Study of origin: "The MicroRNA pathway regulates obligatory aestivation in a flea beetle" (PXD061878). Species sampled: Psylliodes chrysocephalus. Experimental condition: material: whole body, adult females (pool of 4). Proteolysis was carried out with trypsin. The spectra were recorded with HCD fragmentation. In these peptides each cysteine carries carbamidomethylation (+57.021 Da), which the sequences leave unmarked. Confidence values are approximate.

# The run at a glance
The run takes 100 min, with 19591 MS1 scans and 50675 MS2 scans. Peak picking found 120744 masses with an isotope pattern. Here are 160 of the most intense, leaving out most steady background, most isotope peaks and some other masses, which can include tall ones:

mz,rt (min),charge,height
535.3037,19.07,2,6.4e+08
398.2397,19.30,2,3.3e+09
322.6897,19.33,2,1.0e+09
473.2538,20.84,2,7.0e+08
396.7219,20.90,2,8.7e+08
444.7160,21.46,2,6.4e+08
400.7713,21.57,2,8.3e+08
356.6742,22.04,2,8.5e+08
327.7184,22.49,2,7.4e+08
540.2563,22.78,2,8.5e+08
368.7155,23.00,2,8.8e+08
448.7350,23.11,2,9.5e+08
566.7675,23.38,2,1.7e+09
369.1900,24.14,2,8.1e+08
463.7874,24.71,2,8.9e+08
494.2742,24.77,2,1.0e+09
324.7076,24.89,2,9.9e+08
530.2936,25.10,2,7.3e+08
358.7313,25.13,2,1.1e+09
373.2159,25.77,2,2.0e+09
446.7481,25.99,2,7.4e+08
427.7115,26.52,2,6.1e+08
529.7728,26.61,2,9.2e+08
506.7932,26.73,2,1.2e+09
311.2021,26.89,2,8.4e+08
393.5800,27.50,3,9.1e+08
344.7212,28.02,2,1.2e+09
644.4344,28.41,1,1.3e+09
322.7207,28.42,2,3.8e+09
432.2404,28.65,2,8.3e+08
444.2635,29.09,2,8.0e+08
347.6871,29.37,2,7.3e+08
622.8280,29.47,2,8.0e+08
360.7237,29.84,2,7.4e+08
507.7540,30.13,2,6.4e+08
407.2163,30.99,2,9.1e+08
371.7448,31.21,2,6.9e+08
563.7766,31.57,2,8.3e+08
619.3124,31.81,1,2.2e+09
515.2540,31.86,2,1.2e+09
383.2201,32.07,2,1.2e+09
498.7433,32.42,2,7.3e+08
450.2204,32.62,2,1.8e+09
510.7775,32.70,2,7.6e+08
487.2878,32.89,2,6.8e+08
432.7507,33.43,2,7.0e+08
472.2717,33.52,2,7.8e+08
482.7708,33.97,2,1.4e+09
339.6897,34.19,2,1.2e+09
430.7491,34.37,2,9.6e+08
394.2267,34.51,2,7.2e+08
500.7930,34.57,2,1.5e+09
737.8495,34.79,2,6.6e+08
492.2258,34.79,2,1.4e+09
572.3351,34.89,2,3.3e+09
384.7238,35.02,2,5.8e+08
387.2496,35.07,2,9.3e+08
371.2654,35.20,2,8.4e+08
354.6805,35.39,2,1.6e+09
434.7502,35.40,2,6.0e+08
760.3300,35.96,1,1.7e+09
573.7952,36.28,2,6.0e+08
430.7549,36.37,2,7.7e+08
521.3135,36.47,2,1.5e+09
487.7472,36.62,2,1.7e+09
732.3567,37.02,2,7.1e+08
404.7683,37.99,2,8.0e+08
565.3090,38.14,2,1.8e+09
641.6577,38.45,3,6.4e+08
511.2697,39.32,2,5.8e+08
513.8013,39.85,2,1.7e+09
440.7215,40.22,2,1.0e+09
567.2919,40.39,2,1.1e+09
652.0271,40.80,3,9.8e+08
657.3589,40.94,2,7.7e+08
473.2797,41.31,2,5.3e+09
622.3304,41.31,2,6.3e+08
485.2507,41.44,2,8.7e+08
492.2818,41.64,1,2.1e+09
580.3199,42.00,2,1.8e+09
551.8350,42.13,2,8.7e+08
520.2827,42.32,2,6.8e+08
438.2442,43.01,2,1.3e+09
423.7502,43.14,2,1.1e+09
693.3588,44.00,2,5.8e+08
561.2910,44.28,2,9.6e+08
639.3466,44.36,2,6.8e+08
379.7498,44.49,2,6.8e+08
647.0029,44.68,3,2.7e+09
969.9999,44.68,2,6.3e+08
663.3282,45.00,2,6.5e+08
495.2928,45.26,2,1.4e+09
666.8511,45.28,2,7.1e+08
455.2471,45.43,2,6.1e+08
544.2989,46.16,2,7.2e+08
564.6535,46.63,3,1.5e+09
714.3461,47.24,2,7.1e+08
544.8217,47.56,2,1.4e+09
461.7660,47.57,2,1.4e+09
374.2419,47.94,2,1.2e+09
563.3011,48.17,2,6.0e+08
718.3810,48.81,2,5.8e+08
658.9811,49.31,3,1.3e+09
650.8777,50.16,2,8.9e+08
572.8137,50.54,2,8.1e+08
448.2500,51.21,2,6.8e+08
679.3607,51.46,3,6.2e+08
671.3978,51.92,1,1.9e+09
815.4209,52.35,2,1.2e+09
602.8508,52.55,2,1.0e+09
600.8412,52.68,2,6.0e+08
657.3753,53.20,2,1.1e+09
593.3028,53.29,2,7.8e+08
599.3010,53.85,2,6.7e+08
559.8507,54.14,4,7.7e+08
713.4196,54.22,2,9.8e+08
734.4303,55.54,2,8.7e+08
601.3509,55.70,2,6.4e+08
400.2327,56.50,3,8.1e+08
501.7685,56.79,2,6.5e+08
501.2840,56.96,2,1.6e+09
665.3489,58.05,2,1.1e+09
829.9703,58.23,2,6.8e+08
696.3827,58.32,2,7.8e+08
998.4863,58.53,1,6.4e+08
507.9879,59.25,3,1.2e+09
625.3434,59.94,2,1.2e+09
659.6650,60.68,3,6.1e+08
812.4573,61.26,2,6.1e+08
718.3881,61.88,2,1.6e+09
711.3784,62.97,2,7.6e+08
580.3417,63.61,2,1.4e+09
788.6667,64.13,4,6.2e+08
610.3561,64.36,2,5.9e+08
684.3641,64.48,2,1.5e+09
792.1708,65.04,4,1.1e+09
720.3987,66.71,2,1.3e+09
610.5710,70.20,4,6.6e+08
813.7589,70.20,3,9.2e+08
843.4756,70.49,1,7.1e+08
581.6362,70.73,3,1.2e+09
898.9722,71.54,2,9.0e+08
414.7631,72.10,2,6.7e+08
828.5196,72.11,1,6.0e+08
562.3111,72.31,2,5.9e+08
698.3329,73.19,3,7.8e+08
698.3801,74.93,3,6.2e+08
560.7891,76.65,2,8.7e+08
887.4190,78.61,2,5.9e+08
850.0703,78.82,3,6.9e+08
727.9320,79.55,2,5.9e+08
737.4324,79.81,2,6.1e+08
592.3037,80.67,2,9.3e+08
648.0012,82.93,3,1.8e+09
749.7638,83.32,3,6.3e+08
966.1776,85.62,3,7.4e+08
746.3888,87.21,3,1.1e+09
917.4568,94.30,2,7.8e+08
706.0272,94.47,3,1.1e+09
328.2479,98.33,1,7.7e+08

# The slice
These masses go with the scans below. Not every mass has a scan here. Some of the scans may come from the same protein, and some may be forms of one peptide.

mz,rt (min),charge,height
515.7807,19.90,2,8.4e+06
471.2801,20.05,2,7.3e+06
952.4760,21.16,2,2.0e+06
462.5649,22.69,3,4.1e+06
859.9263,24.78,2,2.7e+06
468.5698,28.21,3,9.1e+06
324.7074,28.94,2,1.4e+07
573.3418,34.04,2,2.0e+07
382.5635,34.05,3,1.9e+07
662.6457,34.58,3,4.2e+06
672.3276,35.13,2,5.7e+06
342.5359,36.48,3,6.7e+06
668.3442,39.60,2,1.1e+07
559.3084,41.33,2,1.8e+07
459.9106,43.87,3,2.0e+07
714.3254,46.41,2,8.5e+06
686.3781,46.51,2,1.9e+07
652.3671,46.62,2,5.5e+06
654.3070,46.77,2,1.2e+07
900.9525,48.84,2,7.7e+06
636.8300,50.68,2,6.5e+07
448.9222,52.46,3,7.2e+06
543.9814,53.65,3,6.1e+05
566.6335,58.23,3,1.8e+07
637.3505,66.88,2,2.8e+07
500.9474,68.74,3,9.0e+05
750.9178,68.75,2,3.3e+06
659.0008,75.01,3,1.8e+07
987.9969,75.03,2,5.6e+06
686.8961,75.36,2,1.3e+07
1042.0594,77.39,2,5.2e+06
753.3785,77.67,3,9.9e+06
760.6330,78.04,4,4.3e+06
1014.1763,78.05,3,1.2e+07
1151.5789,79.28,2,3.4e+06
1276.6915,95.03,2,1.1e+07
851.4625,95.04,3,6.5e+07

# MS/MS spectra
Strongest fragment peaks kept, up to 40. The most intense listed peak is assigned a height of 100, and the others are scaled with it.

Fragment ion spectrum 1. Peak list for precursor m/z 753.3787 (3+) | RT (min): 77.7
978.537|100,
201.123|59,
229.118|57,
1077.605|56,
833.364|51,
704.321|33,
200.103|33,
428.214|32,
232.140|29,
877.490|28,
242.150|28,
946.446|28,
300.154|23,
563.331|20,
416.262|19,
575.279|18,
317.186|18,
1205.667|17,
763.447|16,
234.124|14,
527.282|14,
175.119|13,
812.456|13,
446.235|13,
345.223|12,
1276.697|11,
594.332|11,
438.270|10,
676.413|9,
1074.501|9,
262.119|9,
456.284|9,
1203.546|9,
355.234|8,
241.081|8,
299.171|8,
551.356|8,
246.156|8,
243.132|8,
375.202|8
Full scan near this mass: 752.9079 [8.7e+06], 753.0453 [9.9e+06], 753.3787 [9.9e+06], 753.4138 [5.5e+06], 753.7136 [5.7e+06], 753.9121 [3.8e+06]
Leading candidate: LQLTIQDLEEQLEEEEAAR isolated at M+1 (confidence 0.99)
Labelled peaks: y7 833.364, y6 704.321, b2 242.150, y8 946.446, y5 575.279, y1 175.119, b7 812.456, y4 446.235, b4-H2O 438.270, y9 1074.501, b4 456.284, y10 1203.546, b3 355.234, b5-H2O 551.356, y2 246.156

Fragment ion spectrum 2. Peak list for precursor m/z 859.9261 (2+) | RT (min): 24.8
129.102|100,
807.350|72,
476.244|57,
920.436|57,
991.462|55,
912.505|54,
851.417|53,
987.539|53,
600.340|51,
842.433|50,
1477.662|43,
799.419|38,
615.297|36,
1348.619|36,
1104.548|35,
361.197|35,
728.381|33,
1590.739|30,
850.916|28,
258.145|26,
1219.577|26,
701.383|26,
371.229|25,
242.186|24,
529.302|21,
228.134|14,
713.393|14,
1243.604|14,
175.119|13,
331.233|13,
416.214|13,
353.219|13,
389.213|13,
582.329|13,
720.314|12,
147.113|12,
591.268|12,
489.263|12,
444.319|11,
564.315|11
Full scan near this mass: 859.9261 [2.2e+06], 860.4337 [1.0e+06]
Leading candidate: KLEEDLALSEDSNQK (confidence 0.99)
Labelled peaks: y1-H2O 129.102, y7 807.350, y4 476.244, y8 920.436, y9 991.462, b8 912.505, prec-NH3++ 851.417, y13 1477.662, b7 799.419, b5 615.297, y12 1348.619, y10 1104.548, b6 728.381, y14 1590.739, prec-H2O++ 850.916, y2-NH3 258.145, y11 1219.577, b3 371.229, b2 242.186, b11 1243.604, b3-H2O 353.219, y3 389.213, y6 720.314, y1 147.113, y5 591.268

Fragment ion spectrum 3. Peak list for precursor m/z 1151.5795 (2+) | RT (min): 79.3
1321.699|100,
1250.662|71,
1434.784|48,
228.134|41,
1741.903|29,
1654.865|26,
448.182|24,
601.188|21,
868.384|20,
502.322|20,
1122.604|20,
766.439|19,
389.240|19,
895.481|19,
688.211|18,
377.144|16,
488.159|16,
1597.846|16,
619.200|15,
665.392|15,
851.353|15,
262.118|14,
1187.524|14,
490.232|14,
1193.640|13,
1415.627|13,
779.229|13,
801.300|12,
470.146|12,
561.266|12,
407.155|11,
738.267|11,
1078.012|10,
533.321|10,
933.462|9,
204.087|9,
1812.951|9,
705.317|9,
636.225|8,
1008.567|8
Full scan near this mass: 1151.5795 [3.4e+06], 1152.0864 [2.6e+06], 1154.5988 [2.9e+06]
Leading candidate: INFDASGYIAGANIETYLLEK (confidence 0.99)
Labelled peaks: y12 1321.699, y11 1250.662, y13 1434.784, b2 228.134, y16 1741.903, y15 1654.865, int. NFDA 448.182, b8 868.384, y4 502.322, y9 1122.604, y6 766.439, y3 389.240, y7 895.481, int. NFD 377.144, y14 1597.846, y5 665.392, b8-NH3 851.353, int. NF 262.118, b4 490.232, y10 1193.640, b5 561.266, y17 1812.951, b7 705.317, y8 1008.567

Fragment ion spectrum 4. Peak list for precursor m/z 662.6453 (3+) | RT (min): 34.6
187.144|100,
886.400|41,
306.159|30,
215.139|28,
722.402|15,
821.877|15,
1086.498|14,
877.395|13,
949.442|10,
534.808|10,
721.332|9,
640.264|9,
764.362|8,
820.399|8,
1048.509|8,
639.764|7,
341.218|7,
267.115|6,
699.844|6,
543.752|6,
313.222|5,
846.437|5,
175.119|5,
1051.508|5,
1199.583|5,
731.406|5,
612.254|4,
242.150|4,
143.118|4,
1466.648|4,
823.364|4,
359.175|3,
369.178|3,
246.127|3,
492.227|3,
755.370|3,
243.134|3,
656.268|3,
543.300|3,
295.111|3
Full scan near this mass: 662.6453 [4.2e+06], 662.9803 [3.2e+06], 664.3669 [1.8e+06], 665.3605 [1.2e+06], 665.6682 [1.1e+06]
Leading candidate: TLEDEAQLHEVTQADMR (confidence 0.99)
Labelled peaks: a2 187.144, y15++ 886.400, y2 306.159, b2 215.139, y14++ 821.877, y9 1086.498, y15-H2O++ 877.395, y8 949.442, y6 721.332, y13++ 764.362, y7 820.399, y12++ 699.844, y9++ 543.752, y1 175.119, y10 1199.583, int. QL 242.150, y4 492.227, int. LE 243.134

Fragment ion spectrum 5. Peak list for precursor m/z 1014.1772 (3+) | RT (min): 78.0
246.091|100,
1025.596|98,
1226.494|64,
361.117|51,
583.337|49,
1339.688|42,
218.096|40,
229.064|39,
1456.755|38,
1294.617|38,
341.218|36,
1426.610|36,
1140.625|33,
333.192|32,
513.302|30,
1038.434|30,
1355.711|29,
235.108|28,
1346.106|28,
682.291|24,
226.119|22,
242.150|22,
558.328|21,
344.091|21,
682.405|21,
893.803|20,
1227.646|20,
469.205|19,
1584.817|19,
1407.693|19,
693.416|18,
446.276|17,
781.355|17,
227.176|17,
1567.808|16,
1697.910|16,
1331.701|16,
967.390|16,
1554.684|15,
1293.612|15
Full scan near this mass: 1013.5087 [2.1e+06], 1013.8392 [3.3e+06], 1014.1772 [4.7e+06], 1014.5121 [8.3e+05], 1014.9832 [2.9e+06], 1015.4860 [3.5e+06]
Leading candidate: NMDPQNENVVSLLQTSQDPFVVHIWK isolated at M+2 (confidence 0.85)
Labelled peaks: b2 246.091, y8 1025.596, b3 361.117, y4 583.337, y23++ 1339.688, a2 218.096, b2-NH3 229.064, y12 1456.755, y9 1140.625, y2 333.192, y8++ 513.302, y11 1355.711, int. PQ 226.119, int. LQ 242.150, b3-NH3 344.091, y5 682.405, int. PQNE 469.205, y13 1584.817, y3 446.276, int. LL 227.176, y13-NH3 1567.808, y14 1697.910

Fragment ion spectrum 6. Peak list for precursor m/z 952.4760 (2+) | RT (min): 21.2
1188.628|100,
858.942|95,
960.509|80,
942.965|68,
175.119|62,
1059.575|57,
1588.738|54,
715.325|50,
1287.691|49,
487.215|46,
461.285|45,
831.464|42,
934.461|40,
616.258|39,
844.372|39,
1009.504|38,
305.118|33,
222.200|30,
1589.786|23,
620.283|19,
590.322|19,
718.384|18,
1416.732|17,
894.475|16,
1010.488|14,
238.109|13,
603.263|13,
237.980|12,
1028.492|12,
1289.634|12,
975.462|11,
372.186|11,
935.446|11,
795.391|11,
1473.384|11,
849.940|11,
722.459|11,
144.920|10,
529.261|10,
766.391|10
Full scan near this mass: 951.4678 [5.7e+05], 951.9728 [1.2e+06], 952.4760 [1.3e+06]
Leading candidate: GEKGDEVEVELQETGKR isolated at M+1 (confidence 0.99)
Labelled peaks: y10 1188.628, y15++ 858.942, y8 960.509, prec-H2O++ 942.965, y1 175.119, y9 1059.575, b7 715.325, y11 1287.691, b5 487.215, y4 461.285, y7 831.464, b6 616.258, b8 844.372, y5 590.322, y6 718.384, y12 1416.732, b4 372.186, y15-H2O++ 849.940, y13++ 766.391

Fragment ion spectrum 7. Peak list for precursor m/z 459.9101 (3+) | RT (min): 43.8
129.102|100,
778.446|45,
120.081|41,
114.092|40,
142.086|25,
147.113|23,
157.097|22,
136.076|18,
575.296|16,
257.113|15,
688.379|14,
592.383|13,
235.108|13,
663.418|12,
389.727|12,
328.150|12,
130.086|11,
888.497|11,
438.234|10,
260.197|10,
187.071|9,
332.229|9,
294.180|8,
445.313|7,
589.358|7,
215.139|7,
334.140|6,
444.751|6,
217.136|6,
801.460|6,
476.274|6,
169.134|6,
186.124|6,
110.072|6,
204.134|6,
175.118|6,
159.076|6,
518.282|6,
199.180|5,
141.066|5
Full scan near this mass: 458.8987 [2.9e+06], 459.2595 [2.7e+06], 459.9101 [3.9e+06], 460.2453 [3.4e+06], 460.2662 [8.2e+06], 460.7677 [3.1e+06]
Leading candidate: GVADFSIIHYAGK (confidence 0.99)
Labelled peaks: a2 129.102, imm F 120.081, y1 147.113, b2 157.097, imm Y 136.076, y5 575.296, y6 688.379, int. FS 235.108, y1-NH3 130.086, y8 888.497, y4 438.234, int. AD 187.071, int. ADF 334.140, y8++ 444.751, y7 801.460, y2-H2O 186.124, imm H 110.072, y2 204.134, int. AD-CO 159.076, y9++ 518.282

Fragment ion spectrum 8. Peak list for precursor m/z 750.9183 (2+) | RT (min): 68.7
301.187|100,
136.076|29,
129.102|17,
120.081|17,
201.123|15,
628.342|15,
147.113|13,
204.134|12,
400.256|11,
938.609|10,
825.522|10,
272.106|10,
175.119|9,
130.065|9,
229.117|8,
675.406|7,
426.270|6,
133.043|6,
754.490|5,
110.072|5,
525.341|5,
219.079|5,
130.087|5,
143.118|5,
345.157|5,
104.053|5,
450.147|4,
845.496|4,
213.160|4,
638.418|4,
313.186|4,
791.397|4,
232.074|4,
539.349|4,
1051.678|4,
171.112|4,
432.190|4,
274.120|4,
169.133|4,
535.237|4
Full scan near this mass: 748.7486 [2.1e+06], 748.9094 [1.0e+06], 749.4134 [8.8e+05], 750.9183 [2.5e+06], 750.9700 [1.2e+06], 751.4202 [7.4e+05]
Leading candidate: MSACLLALQLVPGK (confidence 0.99)
Labelled peaks: y3 301.187, y1-H2O 129.102, y1 147.113, y2 204.134, y4 400.256, y9 938.609, y8 825.522, b3-H2O 272.106, int. LALQ 426.270, imm C(cam) 133.043, y7 754.490, b2 219.079, y1-NH3 130.087, int. ACL 345.157, imm M 104.053, b4 450.147, int. LV 213.160, int. ALQ 313.186, int. AC 232.074, y10 1051.678, int. SACL 432.190, int. CL 274.120

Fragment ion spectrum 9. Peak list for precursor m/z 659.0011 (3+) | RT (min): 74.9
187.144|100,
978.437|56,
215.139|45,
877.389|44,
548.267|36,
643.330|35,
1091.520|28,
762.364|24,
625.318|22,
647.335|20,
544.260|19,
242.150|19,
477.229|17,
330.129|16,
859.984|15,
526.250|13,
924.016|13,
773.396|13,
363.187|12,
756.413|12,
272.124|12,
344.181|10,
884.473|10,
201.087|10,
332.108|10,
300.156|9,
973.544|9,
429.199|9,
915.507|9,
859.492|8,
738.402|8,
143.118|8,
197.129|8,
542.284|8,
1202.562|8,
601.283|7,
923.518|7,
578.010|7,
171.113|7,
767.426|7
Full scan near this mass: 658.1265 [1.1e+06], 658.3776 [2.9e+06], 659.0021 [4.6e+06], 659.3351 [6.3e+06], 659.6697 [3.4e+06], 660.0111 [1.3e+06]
Leading candidate: TLEAEVLQLTDDVANSEK (confidence 0.99)
Labelled peaks: a2 187.144, y9 978.437, b2 215.139, y8 877.389, y5 548.267, b6 643.330, y10 1091.520, y7 762.364, b6-H2O 625.318, y6 647.335, b5 544.260, int. LQ 242.150, y4 477.229, int. EAE 330.129, b5-H2O 526.250, y3 363.187, b7 756.413, b3 344.181, b8 884.473, int. EA 201.087, int. TDD 332.108, int. AEV 300.156, int. EAEV 429.199, b7-H2O 738.402, int. VA-CO 143.118, b2-H2O 197.129, y11-NH3 1202.562, y11-H2O++ 601.283, int. VA 171.113

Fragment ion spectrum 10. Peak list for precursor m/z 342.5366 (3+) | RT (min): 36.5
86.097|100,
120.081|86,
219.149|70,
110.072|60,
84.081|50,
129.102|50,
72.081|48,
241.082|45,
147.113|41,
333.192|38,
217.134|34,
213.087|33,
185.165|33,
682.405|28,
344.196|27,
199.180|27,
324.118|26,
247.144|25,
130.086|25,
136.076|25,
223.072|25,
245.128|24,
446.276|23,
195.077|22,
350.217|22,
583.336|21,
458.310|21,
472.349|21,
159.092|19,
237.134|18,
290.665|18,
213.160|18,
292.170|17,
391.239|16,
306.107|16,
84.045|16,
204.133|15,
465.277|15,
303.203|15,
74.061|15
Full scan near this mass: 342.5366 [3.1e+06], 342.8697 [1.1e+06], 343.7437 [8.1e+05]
Leading candidate: PFVVHIWK (confidence 0.99)
Labelled peaks: imm L/I 86.097, imm F 120.081, int. FV-CO 219.149, imm H 110.072, imm K-NH3 84.081, y1-H2O 129.102, imm V 72.081, y1 147.113, y2 333.192, a2 217.134, y5 682.405, b3 344.196, int. FV 247.144, y1-NH3 130.086, b2 245.128, y3 446.276, int. VHI 350.217, y4 583.336, imm W 159.092, int. VH 237.134, b5++ 290.665, y4++ 292.170, y6++ 391.239, y1++ 74.061

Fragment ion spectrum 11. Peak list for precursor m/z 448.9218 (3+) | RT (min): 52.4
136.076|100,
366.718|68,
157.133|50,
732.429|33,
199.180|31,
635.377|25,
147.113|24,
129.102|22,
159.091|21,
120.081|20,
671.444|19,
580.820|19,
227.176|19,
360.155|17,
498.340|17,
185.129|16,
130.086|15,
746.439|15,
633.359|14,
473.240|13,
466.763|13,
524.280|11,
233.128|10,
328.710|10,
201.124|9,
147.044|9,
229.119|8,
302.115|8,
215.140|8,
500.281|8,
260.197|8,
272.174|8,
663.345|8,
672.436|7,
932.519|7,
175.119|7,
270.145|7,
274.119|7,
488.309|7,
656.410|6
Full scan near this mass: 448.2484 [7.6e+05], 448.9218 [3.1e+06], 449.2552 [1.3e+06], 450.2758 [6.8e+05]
Leading candidate: ALLDWLEQTKK (confidence 0.99)
Labelled peaks: a2 157.133, y1 147.113, y1-H2O 129.102, imm W 159.091, y9++ 580.820, b2 185.129, y1-NH3 130.086, y6 746.439, y5 633.359, y7++ 466.763, y8++ 524.280, y7 932.519

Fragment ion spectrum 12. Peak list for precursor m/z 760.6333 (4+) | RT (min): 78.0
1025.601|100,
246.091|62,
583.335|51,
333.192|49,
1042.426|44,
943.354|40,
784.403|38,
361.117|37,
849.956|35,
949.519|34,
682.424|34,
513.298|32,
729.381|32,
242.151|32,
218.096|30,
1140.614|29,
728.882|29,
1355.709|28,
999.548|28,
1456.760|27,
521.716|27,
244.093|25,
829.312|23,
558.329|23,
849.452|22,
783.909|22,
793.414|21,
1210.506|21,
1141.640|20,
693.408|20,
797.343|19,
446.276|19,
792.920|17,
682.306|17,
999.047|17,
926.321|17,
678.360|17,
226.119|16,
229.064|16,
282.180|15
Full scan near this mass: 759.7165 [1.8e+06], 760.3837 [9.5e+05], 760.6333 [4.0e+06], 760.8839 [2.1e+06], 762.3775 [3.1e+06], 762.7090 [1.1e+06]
Leading candidate: NMDPQNENVVSLLQTSQDPFVVHIWK isolated at M+1 (confidence 0.99)
Labelled peaks: y8 1025.601, b2 246.091, y4 583.335, y2 333.192, b9 1042.426, b8 943.354, y13-NH3++ 784.403, b3 361.117, y14++ isotope 849.956, y16++ 949.519, y8++ 513.298, y12++ isotope 729.381, int. LQ 242.151, a2 218.096, y9 1140.614, y12++ 728.882, y11 1355.709, y17++ isotope 999.548, y12 1456.760, int. NE 244.093, b7 829.312, y14++ 849.452, y13-H2O++ 783.909, y13++ isotope 793.414, b11-H2O 1210.506, int. PFVVHI 693.408, y3 446.276, y13++ 792.920, y17++ 999.047, y11++ 678.360, int. PQ 226.119, b2-NH3 229.064

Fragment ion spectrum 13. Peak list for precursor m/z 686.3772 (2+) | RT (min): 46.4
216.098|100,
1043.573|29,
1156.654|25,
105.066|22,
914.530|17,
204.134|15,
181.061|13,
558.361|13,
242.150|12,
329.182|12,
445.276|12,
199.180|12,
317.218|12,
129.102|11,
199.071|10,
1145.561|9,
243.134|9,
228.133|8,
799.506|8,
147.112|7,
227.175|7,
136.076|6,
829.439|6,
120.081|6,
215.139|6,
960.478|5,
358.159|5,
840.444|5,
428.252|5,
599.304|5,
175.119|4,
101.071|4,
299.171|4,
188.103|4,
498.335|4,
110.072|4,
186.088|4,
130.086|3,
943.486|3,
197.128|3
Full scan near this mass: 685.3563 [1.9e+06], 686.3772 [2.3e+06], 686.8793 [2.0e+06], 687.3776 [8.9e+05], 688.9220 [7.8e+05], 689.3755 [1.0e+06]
Leading candidate: SQIEDLQLQLGK (confidence 0.99)
Labelled peaks: b2 216.098, y9 1043.573, y10 1156.654, y8 914.530, y2 204.134, y5 558.361, int. QI 242.150, b3 329.182, y4 445.276, y3 317.218, y1-H2O 129.102, b2-NH3 199.071, int. IE 243.134, y7 799.506, y1 147.112, int. IE-CO 215.139, int. IED 358.159, y4-NH3 428.252, imm Q 101.071, int. QLG 299.171, a2 188.103, y1-NH3 130.086

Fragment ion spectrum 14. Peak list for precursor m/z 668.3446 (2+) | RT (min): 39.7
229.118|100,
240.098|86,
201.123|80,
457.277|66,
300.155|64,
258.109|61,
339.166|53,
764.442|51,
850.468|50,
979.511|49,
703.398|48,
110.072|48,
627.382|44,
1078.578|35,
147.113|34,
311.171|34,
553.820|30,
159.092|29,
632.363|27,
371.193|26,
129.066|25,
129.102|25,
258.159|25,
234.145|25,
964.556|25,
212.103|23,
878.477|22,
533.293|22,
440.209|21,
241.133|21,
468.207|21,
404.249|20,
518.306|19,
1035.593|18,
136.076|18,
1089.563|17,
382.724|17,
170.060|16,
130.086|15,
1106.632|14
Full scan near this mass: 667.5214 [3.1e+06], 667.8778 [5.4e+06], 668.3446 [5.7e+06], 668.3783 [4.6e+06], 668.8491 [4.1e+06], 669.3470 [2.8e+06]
Leading candidate: EQVEFAVEAVSK (confidence 0.99)
Labelled peaks: b2-H2O 240.098, int. AVE 300.155, b2 258.109, b3-H2O 339.166, y8 850.468, y9 979.511, y7 703.398, y10 1078.578, y1 147.113, y6 632.363, int. AVEA 371.193, y1-H2O 129.102, y2 234.145, y5 533.293, b4-H2O 468.207, y4 404.249, y1-NH3 130.086

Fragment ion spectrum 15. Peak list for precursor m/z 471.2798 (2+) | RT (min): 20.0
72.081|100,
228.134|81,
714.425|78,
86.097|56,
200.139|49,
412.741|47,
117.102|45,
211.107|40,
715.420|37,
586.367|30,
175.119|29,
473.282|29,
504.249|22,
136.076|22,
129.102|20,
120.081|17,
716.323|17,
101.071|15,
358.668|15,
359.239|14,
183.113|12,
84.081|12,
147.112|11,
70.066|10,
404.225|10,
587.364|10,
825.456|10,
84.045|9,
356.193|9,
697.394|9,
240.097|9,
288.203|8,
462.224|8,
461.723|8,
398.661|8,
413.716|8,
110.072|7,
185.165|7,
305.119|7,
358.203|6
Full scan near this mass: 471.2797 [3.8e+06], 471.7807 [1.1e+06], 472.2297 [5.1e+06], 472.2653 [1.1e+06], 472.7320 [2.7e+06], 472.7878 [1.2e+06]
Leading candidate: VQQLNAIR (confidence 0.99)
Labelled peaks: imm V 72.081, b2 228.134, y6 714.425, imm L/I 86.097, a2 200.139, b2-NH3 211.107, y5 586.367, y1 175.119, y4 473.282, imm Q 101.071, y3 359.239, y7-NH3 825.456, imm Q-NH3 84.045, b3 356.193, y6-NH3 697.394, y2 288.203

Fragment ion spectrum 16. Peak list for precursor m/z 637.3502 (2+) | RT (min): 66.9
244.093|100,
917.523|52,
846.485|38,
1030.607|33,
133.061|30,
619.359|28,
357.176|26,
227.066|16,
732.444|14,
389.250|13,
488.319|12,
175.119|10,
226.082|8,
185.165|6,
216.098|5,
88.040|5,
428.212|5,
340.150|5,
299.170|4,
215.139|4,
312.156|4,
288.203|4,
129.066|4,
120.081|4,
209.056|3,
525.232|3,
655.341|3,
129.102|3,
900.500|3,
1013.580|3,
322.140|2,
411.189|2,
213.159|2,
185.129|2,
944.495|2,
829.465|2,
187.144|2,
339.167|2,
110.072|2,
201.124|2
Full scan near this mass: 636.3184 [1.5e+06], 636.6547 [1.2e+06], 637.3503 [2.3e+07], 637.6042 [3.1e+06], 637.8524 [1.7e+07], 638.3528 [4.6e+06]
Leading candidate: DQLANLMVTLR (confidence 0.99)
Labelled peaks: b2 244.093, y8 917.523, y7 846.485, y9 1030.607, y5 619.359, b3 357.176, b2-NH3 227.066, y6 732.444, y3 389.250, y4 488.319, y1 175.119, b2-H2O 226.082, a2 216.098, a1 88.040, b4 428.212, b3-NH3 340.150, int. LAN 299.170, int. TL 215.139, y2 288.203, b5-NH3 525.232, b6 655.341, y8-NH3 900.500, y9-NH3 1013.580, b4-NH3 411.189, int. LA 185.129, y7-NH3 829.465, int. TL-CO 187.144, b3-H2O 339.167, int. VT 201.124

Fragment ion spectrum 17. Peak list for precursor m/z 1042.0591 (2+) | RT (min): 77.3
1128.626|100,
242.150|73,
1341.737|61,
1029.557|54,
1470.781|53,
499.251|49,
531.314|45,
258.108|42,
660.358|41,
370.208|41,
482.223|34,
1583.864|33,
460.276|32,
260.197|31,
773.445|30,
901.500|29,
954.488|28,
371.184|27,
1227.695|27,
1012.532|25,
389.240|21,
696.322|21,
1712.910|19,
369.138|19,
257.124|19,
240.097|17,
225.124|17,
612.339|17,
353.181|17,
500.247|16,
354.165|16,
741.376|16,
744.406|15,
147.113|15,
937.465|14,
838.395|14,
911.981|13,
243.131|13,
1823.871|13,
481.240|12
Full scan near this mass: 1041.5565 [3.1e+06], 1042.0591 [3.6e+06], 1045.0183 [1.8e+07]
Leading candidate: LQQELENVVQQLEAAELK isolated at M+1 (confidence 0.99)
Labelled peaks: y10 1128.626, b2 242.150, y12 1341.737, y9 1029.557, y13 1470.781, b4 499.251, y5 531.314, int. QE 258.108, y6 660.358, b3 370.208, b4-NH3 482.223, y14 1583.864, y4 460.276, y2 260.197, y7 773.445, y8 901.500, b8 954.488, y11 1227.695, y9-NH3 1012.532, y3 389.240, y15 1712.910, int. QQ 257.124, int. QE-H2O 240.097, b2-NH3 225.124, b5 612.339, b3-NH3 353.181, b6 741.376, y1 147.113, b8-NH3 937.465, b7-NH3 838.395, y16-H2O++ 911.981, b4-H2O 481.240

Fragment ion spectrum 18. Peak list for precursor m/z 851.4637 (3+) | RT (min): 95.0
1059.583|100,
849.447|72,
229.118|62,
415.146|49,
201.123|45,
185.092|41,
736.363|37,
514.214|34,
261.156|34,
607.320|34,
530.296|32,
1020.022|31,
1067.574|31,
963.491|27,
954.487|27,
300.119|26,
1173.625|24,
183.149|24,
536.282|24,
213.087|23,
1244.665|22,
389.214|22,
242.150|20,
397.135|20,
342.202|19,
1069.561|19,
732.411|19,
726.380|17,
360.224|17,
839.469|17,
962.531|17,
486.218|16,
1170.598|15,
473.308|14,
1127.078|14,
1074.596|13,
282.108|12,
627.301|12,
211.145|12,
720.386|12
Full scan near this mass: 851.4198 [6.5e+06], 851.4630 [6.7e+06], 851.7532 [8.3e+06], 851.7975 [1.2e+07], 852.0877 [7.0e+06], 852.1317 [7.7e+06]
Leading candidate: DLIGGLEQQLLQANPILEAFGNAK (confidence 0.99)
Labelled peaks: y10 1059.583, y8 849.447, b2 229.118, a2 201.123, y7 736.363, y6 607.320, y10++ 530.296, b10 1067.574, b9 954.487, y11 1173.625, int. PI-CO 183.149, y5 536.282, y12 1244.665, y4 389.214, int. QL 242.150, b3 342.202, y9 962.531, int. PI 211.145

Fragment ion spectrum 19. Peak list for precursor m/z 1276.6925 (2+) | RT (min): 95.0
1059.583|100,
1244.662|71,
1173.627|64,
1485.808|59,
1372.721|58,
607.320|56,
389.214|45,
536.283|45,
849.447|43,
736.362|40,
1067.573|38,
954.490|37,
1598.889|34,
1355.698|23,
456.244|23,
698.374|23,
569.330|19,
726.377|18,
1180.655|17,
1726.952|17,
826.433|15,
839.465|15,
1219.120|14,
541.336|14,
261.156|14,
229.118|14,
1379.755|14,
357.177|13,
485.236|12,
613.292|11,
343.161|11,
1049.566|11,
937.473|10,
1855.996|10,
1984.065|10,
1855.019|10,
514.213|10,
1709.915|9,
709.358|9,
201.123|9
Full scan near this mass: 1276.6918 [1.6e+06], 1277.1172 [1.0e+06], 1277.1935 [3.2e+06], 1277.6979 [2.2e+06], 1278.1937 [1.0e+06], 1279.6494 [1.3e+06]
Same neutral mass as scan 18, at another charge and at about the same time. Recurring here: scan 18's y4, y5, y6, y7, y8, y10, y11 and y12.
Leading candidate: DLIGGLEQQLLQANPILEAFGNAK (confidence 0.99)
Labelled peaks: y10 1059.583, y12 1244.662, y11 1173.627, y14 1485.808, y13 1372.721, y6 607.320, y4 389.214, y5 536.283, y8 849.447, y7 736.362, b10 1067.573, b9 954.490, y15 1598.889, y13-NH3 1355.698, b5 456.244, b7 698.374, b6 569.330, b11 1180.655, y16 1726.952, b8 826.433, a6 541.336, b2 229.118, b13 1379.755, int. GGLE 357.177, b10-H2O 1049.566, y18 1984.065, y17 1855.019, y16-NH3 1709.915, a2 201.123

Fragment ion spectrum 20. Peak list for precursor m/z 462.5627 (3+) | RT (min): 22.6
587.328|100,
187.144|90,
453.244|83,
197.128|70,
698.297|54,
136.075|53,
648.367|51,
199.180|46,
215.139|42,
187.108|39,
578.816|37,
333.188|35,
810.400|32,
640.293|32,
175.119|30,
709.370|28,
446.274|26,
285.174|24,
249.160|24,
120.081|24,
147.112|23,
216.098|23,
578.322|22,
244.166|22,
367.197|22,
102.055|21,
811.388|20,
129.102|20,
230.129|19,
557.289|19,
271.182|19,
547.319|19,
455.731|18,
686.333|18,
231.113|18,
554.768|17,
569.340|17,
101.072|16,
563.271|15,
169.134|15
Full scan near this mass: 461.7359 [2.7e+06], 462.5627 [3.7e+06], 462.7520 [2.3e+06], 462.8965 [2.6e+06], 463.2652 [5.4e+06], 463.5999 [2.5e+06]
Leading candidate: ELESQIELHCK (confidence 0.90)
Labelled peaks: a2 215.139, y1 147.112, a1 102.055, b7-H2O 811.388, y1-H2O 129.102, y4 557.289, y7-NH3++ 455.731, y5 686.333, imm Q 101.072, y9-H2O++ 563.271

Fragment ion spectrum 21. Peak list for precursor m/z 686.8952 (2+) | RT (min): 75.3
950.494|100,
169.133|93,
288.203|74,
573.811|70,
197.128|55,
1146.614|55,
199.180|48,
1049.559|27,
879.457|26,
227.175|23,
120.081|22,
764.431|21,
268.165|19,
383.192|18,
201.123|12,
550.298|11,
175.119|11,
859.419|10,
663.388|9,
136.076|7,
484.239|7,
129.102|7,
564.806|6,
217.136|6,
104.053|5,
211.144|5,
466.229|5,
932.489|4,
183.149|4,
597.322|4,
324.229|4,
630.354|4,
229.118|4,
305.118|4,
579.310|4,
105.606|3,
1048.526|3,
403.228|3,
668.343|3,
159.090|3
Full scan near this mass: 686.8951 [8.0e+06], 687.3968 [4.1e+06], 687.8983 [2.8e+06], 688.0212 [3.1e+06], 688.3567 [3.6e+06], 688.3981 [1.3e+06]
Leading candidate: ILPVADTIFDLR (confidence 0.99)
Labelled peaks: y8 950.494, int. PV-CO 169.133, y2 288.203, y10++ 573.811, int. PV 197.128, y10 1146.614, a2 199.180, y9 1049.559, y7 879.457, b2 227.175, imm F 120.081, y6 764.431, int. PVA 268.165, int. PVAD 383.192, int. DL-CO 201.123, y4 550.298, y1 175.119, y5 663.388, int. PVADT 484.239, y10-H2O++ 564.806, int. LP 211.144, y8-H2O 932.489, int. LP-CO 183.149, int. PVADTI 597.322, b3 324.229, y11++ 630.354, int. DL 229.118, y3 403.228

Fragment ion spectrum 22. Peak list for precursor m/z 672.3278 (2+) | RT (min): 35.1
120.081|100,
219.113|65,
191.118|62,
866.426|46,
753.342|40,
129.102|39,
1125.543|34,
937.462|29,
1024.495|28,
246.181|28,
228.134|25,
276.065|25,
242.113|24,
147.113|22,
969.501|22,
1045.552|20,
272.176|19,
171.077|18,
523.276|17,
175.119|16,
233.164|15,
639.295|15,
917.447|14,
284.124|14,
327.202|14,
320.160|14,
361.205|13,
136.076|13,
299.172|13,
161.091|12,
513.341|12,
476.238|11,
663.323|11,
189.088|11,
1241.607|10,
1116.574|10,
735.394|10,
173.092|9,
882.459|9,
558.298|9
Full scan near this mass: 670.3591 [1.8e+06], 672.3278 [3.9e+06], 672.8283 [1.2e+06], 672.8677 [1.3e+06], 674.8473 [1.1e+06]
Leading candidate: FATSALNYDDVK (confidence 0.99)
Labelled peaks: imm F 120.081, b2 219.113, a2 191.118, y7 866.426, y6 753.342, y1-H2O 129.102, y10 1125.543, y8 937.462, y9 1024.495, y2 246.181, int. LN 228.134, y1 147.113, int. TS-H2O 171.077, y5 639.295, b3 320.160, y3 361.205, imm Y 136.076, int. ALN 299.172, int. TS-CO 161.091, y4 476.238, prec-H2O++ 663.323, int. TS 189.088, int. AT 173.092

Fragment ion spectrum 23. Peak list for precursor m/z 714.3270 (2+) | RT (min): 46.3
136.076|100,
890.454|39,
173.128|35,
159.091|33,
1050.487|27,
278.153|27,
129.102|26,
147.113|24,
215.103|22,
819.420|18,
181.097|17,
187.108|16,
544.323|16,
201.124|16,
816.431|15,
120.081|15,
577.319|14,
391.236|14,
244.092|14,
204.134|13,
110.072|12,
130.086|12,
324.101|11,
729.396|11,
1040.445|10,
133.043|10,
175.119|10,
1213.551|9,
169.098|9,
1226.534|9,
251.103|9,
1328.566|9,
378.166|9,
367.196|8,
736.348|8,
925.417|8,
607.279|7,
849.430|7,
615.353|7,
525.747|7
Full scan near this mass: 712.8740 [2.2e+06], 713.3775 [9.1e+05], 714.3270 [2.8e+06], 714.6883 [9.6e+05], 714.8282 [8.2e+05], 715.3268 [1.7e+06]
Leading candidate: VDYCANQWLMK (confidence 0.99)
Labelled peaks: imm Y 136.076, y7 890.454, imm W 159.091, y8 1050.487, y2 278.153, y1-H2O 129.102, y1 147.113, b2 215.103, y6 819.420, a2 187.108, y4 577.319, y3 391.236, y1-NH3 130.086, int. YC 324.101, imm C(cam) 133.043, y9 1213.551, y10 1328.566, b3 378.166, y9++ 607.279, y8++ 525.747

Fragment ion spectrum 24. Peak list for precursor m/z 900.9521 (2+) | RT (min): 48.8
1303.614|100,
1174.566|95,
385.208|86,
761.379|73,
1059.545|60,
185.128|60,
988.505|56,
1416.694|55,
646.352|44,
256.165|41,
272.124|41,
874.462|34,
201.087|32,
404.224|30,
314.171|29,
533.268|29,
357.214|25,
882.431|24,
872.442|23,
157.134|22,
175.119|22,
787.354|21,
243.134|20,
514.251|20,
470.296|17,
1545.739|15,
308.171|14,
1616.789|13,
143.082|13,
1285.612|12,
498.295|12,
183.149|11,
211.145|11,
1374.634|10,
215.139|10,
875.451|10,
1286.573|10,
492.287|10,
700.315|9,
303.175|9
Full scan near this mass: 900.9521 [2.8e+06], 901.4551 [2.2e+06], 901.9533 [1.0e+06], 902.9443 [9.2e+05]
Leading candidate: IAAELEDANIDLETQR (confidence 0.99)
Labelled peaks: y11 1303.614, y10 1174.566, b4 385.208, y6 761.379, y9 1059.545, b2 185.128, y8 988.505, y12 1416.694, y5 646.352, b3 256.165, int. AAE 272.124, y7 874.462, int. AE 201.087, y3 404.224, int. AEL 314.171, y4 533.268, a4 357.214, a2 157.134, y1 175.119, int. EL 243.134, a5 470.296, y13 1545.739, y14 1616.789, int. AA 143.082, y11-H2O 1285.612, b5 498.295, int. EL-CO 215.139, y2 303.175

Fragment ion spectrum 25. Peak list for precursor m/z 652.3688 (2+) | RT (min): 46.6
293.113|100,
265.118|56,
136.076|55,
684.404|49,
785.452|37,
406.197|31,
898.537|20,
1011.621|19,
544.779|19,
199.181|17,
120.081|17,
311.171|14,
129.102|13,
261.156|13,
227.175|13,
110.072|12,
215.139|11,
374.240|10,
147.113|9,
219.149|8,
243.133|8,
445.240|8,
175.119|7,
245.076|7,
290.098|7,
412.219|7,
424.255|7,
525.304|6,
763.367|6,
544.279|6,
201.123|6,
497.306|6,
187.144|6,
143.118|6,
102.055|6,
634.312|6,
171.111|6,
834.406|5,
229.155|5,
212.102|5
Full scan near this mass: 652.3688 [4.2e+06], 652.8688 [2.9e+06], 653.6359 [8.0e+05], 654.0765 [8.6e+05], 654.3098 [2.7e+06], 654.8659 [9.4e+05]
Leading candidate: YELLTPNVINK (confidence 0.99)
Labelled peaks: b2 293.113, a2 265.118, imm Y 136.076, y6 684.404, y7 785.452, b3 406.197, y8 898.537, y9 1011.621, int. LL-CO 199.181, int. PNV 311.171, y1-H2O 129.102, y2 261.156, int. LL 227.175, int. LT 215.139, y3 374.240, y1 147.113, int. EL 243.133, int. TPNV 412.219, int. PNVI 424.255, y9-H2O++ 497.306, int. LT-CO 187.144, imm E 102.055, int. PN 212.102

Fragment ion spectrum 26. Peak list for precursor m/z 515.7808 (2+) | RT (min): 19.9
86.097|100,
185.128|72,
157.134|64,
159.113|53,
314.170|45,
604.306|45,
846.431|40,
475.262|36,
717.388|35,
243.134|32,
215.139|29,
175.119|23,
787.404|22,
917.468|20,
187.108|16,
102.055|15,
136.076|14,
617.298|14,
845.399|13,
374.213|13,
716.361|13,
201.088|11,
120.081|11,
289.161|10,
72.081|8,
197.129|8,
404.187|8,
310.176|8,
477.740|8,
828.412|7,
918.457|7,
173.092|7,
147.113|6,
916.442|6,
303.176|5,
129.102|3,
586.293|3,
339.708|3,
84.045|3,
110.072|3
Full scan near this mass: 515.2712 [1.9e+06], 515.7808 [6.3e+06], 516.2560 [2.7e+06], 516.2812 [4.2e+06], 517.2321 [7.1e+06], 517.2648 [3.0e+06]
Leading candidate: LAELETAQR (confidence 0.99)
Labelled peaks: imm L/I 86.097, b2 185.128, a2 157.134, b3 314.170, y5 604.306, y7 846.431, y4 475.262, y6 717.388, int. EL 243.134, int. EL-CO 215.139, y1 175.119, y8 917.468, imm E 102.055, y3 374.213, int. AE 201.088, int. TA 173.092, y2 303.176, y5-H2O 586.293, imm E-H2O 84.045

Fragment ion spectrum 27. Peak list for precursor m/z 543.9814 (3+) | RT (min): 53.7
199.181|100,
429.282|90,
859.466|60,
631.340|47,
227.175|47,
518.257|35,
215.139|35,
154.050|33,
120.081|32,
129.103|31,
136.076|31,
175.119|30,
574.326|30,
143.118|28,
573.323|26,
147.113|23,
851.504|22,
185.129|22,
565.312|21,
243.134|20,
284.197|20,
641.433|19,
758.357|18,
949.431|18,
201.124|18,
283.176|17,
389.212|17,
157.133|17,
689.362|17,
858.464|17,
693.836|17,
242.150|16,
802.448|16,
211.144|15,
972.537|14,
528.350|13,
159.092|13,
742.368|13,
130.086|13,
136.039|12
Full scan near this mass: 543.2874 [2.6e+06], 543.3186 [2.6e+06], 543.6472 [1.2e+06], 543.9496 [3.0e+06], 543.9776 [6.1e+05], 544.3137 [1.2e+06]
Leading candidate: MSACLLALQLVPGKK isolated at M+1 (confidence 0.90)
Labelled peaks: y4 429.282, y1-H2O 129.103, y1 147.113, y6 641.433, y5 528.350, y1-NH3 130.086

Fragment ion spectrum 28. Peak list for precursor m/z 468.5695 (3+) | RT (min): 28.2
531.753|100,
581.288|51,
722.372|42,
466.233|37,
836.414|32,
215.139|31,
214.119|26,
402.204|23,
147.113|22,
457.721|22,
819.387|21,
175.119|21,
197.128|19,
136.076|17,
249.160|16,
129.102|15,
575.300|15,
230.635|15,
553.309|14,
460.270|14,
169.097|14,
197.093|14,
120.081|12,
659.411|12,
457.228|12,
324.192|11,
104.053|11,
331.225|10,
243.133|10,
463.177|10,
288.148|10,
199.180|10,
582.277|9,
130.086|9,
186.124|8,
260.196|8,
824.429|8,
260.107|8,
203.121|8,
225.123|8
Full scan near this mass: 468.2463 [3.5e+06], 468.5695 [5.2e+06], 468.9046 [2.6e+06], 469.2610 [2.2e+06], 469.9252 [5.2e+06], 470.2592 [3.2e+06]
Leading candidate: ELVMQLDDERR (confidence 0.99)
Labelled peaks: y8++ 531.753, y9++ 581.288, y7++ 466.233, a2 215.139, y6++ 402.204, y7-NH3++ 457.721, y1 175.119, y3++ 230.635, y7-H2O++ 457.228, b3-H2O 324.192, imm M 104.053, b2 243.133, y4++ 288.148, int. MQ 260.107, b2-H2O 225.123

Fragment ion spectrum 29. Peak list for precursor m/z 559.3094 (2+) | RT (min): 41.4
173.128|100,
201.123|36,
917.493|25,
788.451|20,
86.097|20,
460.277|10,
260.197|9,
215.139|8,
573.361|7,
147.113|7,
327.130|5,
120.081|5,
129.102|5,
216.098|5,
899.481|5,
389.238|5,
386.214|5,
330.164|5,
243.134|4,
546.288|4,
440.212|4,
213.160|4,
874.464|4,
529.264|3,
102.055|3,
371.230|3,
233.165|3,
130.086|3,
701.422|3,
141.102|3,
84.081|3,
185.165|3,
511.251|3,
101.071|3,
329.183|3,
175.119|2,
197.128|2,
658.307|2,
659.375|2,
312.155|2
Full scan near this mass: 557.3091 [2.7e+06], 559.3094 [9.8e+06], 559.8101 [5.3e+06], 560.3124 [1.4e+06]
Leading candidate: SLESQLAELK (confidence 0.99)
Labelled peaks: a2 173.128, b2 201.123, y8 917.493, y7 788.451, imm L/I 86.097, y4 460.277, y2 260.197, int. LE-CO 215.139, y5 573.361, y1 147.113, y1-H2O 129.102, int. SQ 216.098, y8-H2O 899.481, y3 389.238, y7-NH3++ 386.214, b3 330.164, int. LE 243.134, imm E 102.055, y3-H2O 371.230, y1-NH3 130.086, y6 701.422, imm K-NH3 84.081, imm Q 101.071, int. SQL 329.183, b3-H2O 312.155

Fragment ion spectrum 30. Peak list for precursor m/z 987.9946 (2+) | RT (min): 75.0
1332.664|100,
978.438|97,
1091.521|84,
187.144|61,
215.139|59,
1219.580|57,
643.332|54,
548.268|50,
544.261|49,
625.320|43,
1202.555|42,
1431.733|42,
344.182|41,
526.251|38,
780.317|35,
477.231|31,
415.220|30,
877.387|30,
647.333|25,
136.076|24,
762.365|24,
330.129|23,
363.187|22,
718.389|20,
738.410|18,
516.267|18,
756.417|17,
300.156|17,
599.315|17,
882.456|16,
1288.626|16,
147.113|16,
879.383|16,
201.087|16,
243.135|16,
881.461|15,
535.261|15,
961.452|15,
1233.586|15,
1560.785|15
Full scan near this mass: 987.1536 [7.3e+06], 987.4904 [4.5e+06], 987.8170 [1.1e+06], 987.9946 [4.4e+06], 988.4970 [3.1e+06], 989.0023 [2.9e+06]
Same neutral mass as scan 9, in a different charge state and at about the same time. Recurring here: that scan's y3, y4, y5, y6, y7, y8, y9 and y10.
Leading candidate: TLEAEVLQLTDDVANSEK (confidence 0.99)
Labelled peaks: y12 1332.664, y9 978.438, y10 1091.521, a2 187.144, b2 215.139, y11 1219.580, b6 643.332, y5 548.268, b5 544.261, b6-H2O 625.320, y11-NH3 1202.555, y13 1431.733, b3 344.182, b5-H2O 526.251, y4 477.231, b4 415.220, y8 877.387, y6 647.333, y7 762.365, int. EAE 330.129, y3 363.187, b7-H2O 738.410, a5 516.267, b7 756.417, int. AEV 300.156, y1 147.113, int. EA 201.087, int. LE 243.135, y14 1560.785

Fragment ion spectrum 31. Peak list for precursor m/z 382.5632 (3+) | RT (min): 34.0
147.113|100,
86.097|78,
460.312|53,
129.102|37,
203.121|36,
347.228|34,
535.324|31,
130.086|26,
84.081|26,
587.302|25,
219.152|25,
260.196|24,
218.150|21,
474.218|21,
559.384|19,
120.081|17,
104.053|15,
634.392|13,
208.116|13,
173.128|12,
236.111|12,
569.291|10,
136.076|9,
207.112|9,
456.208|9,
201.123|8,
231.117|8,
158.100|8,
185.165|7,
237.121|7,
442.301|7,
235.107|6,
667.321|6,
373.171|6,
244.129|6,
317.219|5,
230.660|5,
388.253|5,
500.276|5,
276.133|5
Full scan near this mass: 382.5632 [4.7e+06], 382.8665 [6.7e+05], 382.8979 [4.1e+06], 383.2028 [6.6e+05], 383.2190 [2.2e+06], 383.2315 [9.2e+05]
Leading candidate: DKETLVLSLK (confidence 0.99)
Labelled peaks: y1 147.113, imm L/I 86.097, y4 460.312, y1-H2O 129.102, y3 347.228, y1-NH3 130.086, imm K-NH3 84.081, b5 587.302, y2 260.196, b4 474.218, y5 559.384, int. LS-CO 173.128, b5-H2O 569.291, b4-H2O 456.208, int. LS 201.123, y4-H2O 442.301, b3 373.171, b2 244.129, y4++ 230.660

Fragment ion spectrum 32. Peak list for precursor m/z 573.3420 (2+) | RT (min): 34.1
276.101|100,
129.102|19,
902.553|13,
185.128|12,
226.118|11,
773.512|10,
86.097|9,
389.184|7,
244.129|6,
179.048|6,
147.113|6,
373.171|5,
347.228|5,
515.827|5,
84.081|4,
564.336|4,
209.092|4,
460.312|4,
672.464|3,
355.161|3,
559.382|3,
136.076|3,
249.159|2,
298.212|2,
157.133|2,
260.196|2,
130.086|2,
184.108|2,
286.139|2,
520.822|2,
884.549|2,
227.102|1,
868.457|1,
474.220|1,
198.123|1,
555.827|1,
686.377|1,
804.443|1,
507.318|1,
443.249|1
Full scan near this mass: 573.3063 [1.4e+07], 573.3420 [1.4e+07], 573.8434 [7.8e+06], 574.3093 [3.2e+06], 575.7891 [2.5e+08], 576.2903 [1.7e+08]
The same neutral mass as scan 31, in a different charge state and at about the same time. Recurring here: that scan's b2, b3, b4, y1, y2, y3, y4 and y5.
Leading candidate: DKETLVLSLK (confidence 0.99)
Labelled peaks: y1-H2O 129.102, y8 902.553, b2-H2O 226.118, y7 773.512, imm L/I 86.097, b2 244.129, y1 147.113, b3 373.171, y3 347.228, y9++ 515.827, imm K-NH3 84.081, prec-H2O++ 564.336, y4 460.312, y6 672.464, b3-H2O 355.161, y5 559.382, y2 260.196, y1-NH3 130.086, y8-H2O 884.549, b2-NH3 227.102, b4 474.220, b6 686.377, y9-NH3++ 507.318, int. ETLV 443.249

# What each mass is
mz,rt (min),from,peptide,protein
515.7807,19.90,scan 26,LAELETAQR,"Myosin heavy chain, non-muscle (A0A9P0CKH4)"
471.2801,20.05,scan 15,VQQLNAIR,"Myosin heavy chain, non-muscle (A0A9P0CKH4)"
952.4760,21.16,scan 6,GEKGDEVEVELQETGKR isolated at M+1,"Myosin heavy chain, non-muscle (A0A9P0CKH4)"
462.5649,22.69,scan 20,ELESQIELHCK,"Myosin heavy chain, non-muscle (A0A9P0CKH4)"
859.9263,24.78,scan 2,KLEEDLALSEDSNQK,"Myosin heavy chain, non-muscle (A0A9P0CKH4)"
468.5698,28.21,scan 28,ELVMQLDDERR,"Myosin heavy chain, non-muscle (A0A9P0CKH4)"
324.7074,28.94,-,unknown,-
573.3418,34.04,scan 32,DKETLVLSLK,"Myosin heavy chain, non-muscle (A0A9P0CKH4)"
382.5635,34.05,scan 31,DKETLVLSLK,"Myosin heavy chain, non-muscle (A0A9P0CKH4)"
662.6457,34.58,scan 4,TLEDEAQLHEVTQADMR,"Myosin heavy chain, non-muscle (A0A9P0CKH4)"
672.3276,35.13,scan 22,FATSALNYDDVK,Vacuolar protein sorting-associated protein VTA1-like protein (A0A9P0CR36)
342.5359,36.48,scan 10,PFVVHIWK,"Myosin heavy chain, non-muscle (A0A9P0CKH4)"
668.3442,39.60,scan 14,EQVEFAVEAVSK,"Myosin heavy chain, non-muscle (A0A9P0CKH4)"
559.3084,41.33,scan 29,SLESQLAELK,"Myosin heavy chain, non-muscle (A0A9P0CKH4)"
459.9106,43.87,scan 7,GVADFSIIHYAGK,"Myosin heavy chain, non-muscle (A0A9P0CKH4)"
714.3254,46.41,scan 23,VDYCANQWLMK,"Myosin heavy chain, non-muscle (A0A9P0CKH4)"
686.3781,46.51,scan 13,SQIEDLQLQLGK,"Myosin heavy chain, non-muscle (A0A9P0CKH4)"
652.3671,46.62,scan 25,YELLTPNVINK,"Myosin heavy chain, non-muscle (A0A9P0CKH4)"
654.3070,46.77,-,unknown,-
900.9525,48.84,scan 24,IAAELEDANIDLETQR,"Myosin heavy chain, non-muscle (A0A9P0CKH4)"
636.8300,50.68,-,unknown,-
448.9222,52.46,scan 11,ALLDWLEQTKK,Vacuolar protein sorting-associated protein VTA1-like protein (A0A9P0CR36)
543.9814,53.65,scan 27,MSACLLALQLVPGKK isolated at M+1,Vacuolar protein sorting-associated protein VTA1-like protein (A0A9P0CR36)
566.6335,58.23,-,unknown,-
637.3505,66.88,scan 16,DQLANLMVTLR,"Myosin heavy chain, non-muscle (A0A9P0CKH4)"
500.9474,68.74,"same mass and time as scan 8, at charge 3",MSACLLALQLVPGK,Vacuolar protein sorting-associated protein VTA1-like protein (A0A9P0CR36)
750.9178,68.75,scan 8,MSACLLALQLVPGK,Vacuolar protein sorting-associated protein VTA1-like protein (A0A9P0CR36)
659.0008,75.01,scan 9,TLEAEVLQLTDDVANSEK,"Myosin heavy chain, non-muscle (A0A9P0CKH4)"
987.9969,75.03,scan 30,TLEAEVLQLTDDVANSEK,"Myosin heavy chain, non-muscle (A0A9P0CKH4)"
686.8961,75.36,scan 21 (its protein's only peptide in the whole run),ILPVADTIFDLR,Aldose 1-epimerase (A0A9P0CHR0) (rests on one peptide)
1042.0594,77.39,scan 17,LQQELENVVQQLEAAELK isolated at M+1,"Myosin heavy chain, non-muscle (A0A9P0CKH4)"
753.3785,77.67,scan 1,LQLTIQDLEEQLEEEEAAR isolated at M+1,"Myosin heavy chain, non-muscle (A0A9P0CKH4)"
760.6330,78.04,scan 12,NMDPQNENVVSLLQTSQDPFVVHIWK isolated at M+1,"Myosin heavy chain, non-muscle (A0A9P0CKH4)"
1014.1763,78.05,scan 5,NMDPQNENVVSLLQTSQDPFVVHIWK isolated at M+2,"Myosin heavy chain, non-muscle (A0A9P0CKH4)"
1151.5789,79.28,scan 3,INFDASGYIAGANIETYLLEK,"Myosin heavy chain, non-muscle (A0A9P0CKH4)"
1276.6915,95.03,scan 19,DLIGGLEQQLLQANPILEAFGNAK,"Myosin heavy chain, non-muscle (A0A9P0CKH4)"
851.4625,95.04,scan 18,DLIGGLEQQLLQANPILEAFGNAK,"Myosin heavy chain, non-muscle (A0A9P0CKH4)"

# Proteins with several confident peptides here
- Scans 1, 2, 3, 4, 5, 6, 7, 9, 10, 12, 13, 14, 15, 16, 17, 18, 19, 20, 23, 24, 25, 26, 28, 29, 30, 31 and 32: 23 peptides of Myosin heavy chain, non-muscle (PSYICH_LOCUS2261, A0A9P0CKH4). These scans cover residues 80-96, 240-263, 279-299, 446-457, 598-647, 668-678, 737-747, 819-826, 957-975, 991-1005, 1085-1096, 1191-1207, 1294-1311, 1434-1449, 1489-1498, 1545-1554, 1637-1647, 1693-1710, 1810-1818 and 1862-1872 of its 1982 residues.
- Scans 8, 11, 22 and 27: 4 peptides of Vacuolar protein sorting-associated protein VTA1-like protein (PSYICH_LOCUS6112, A0A9P0CR36). These scans cover residues 37-51, 61-71 and 307-318 of its 337 residues.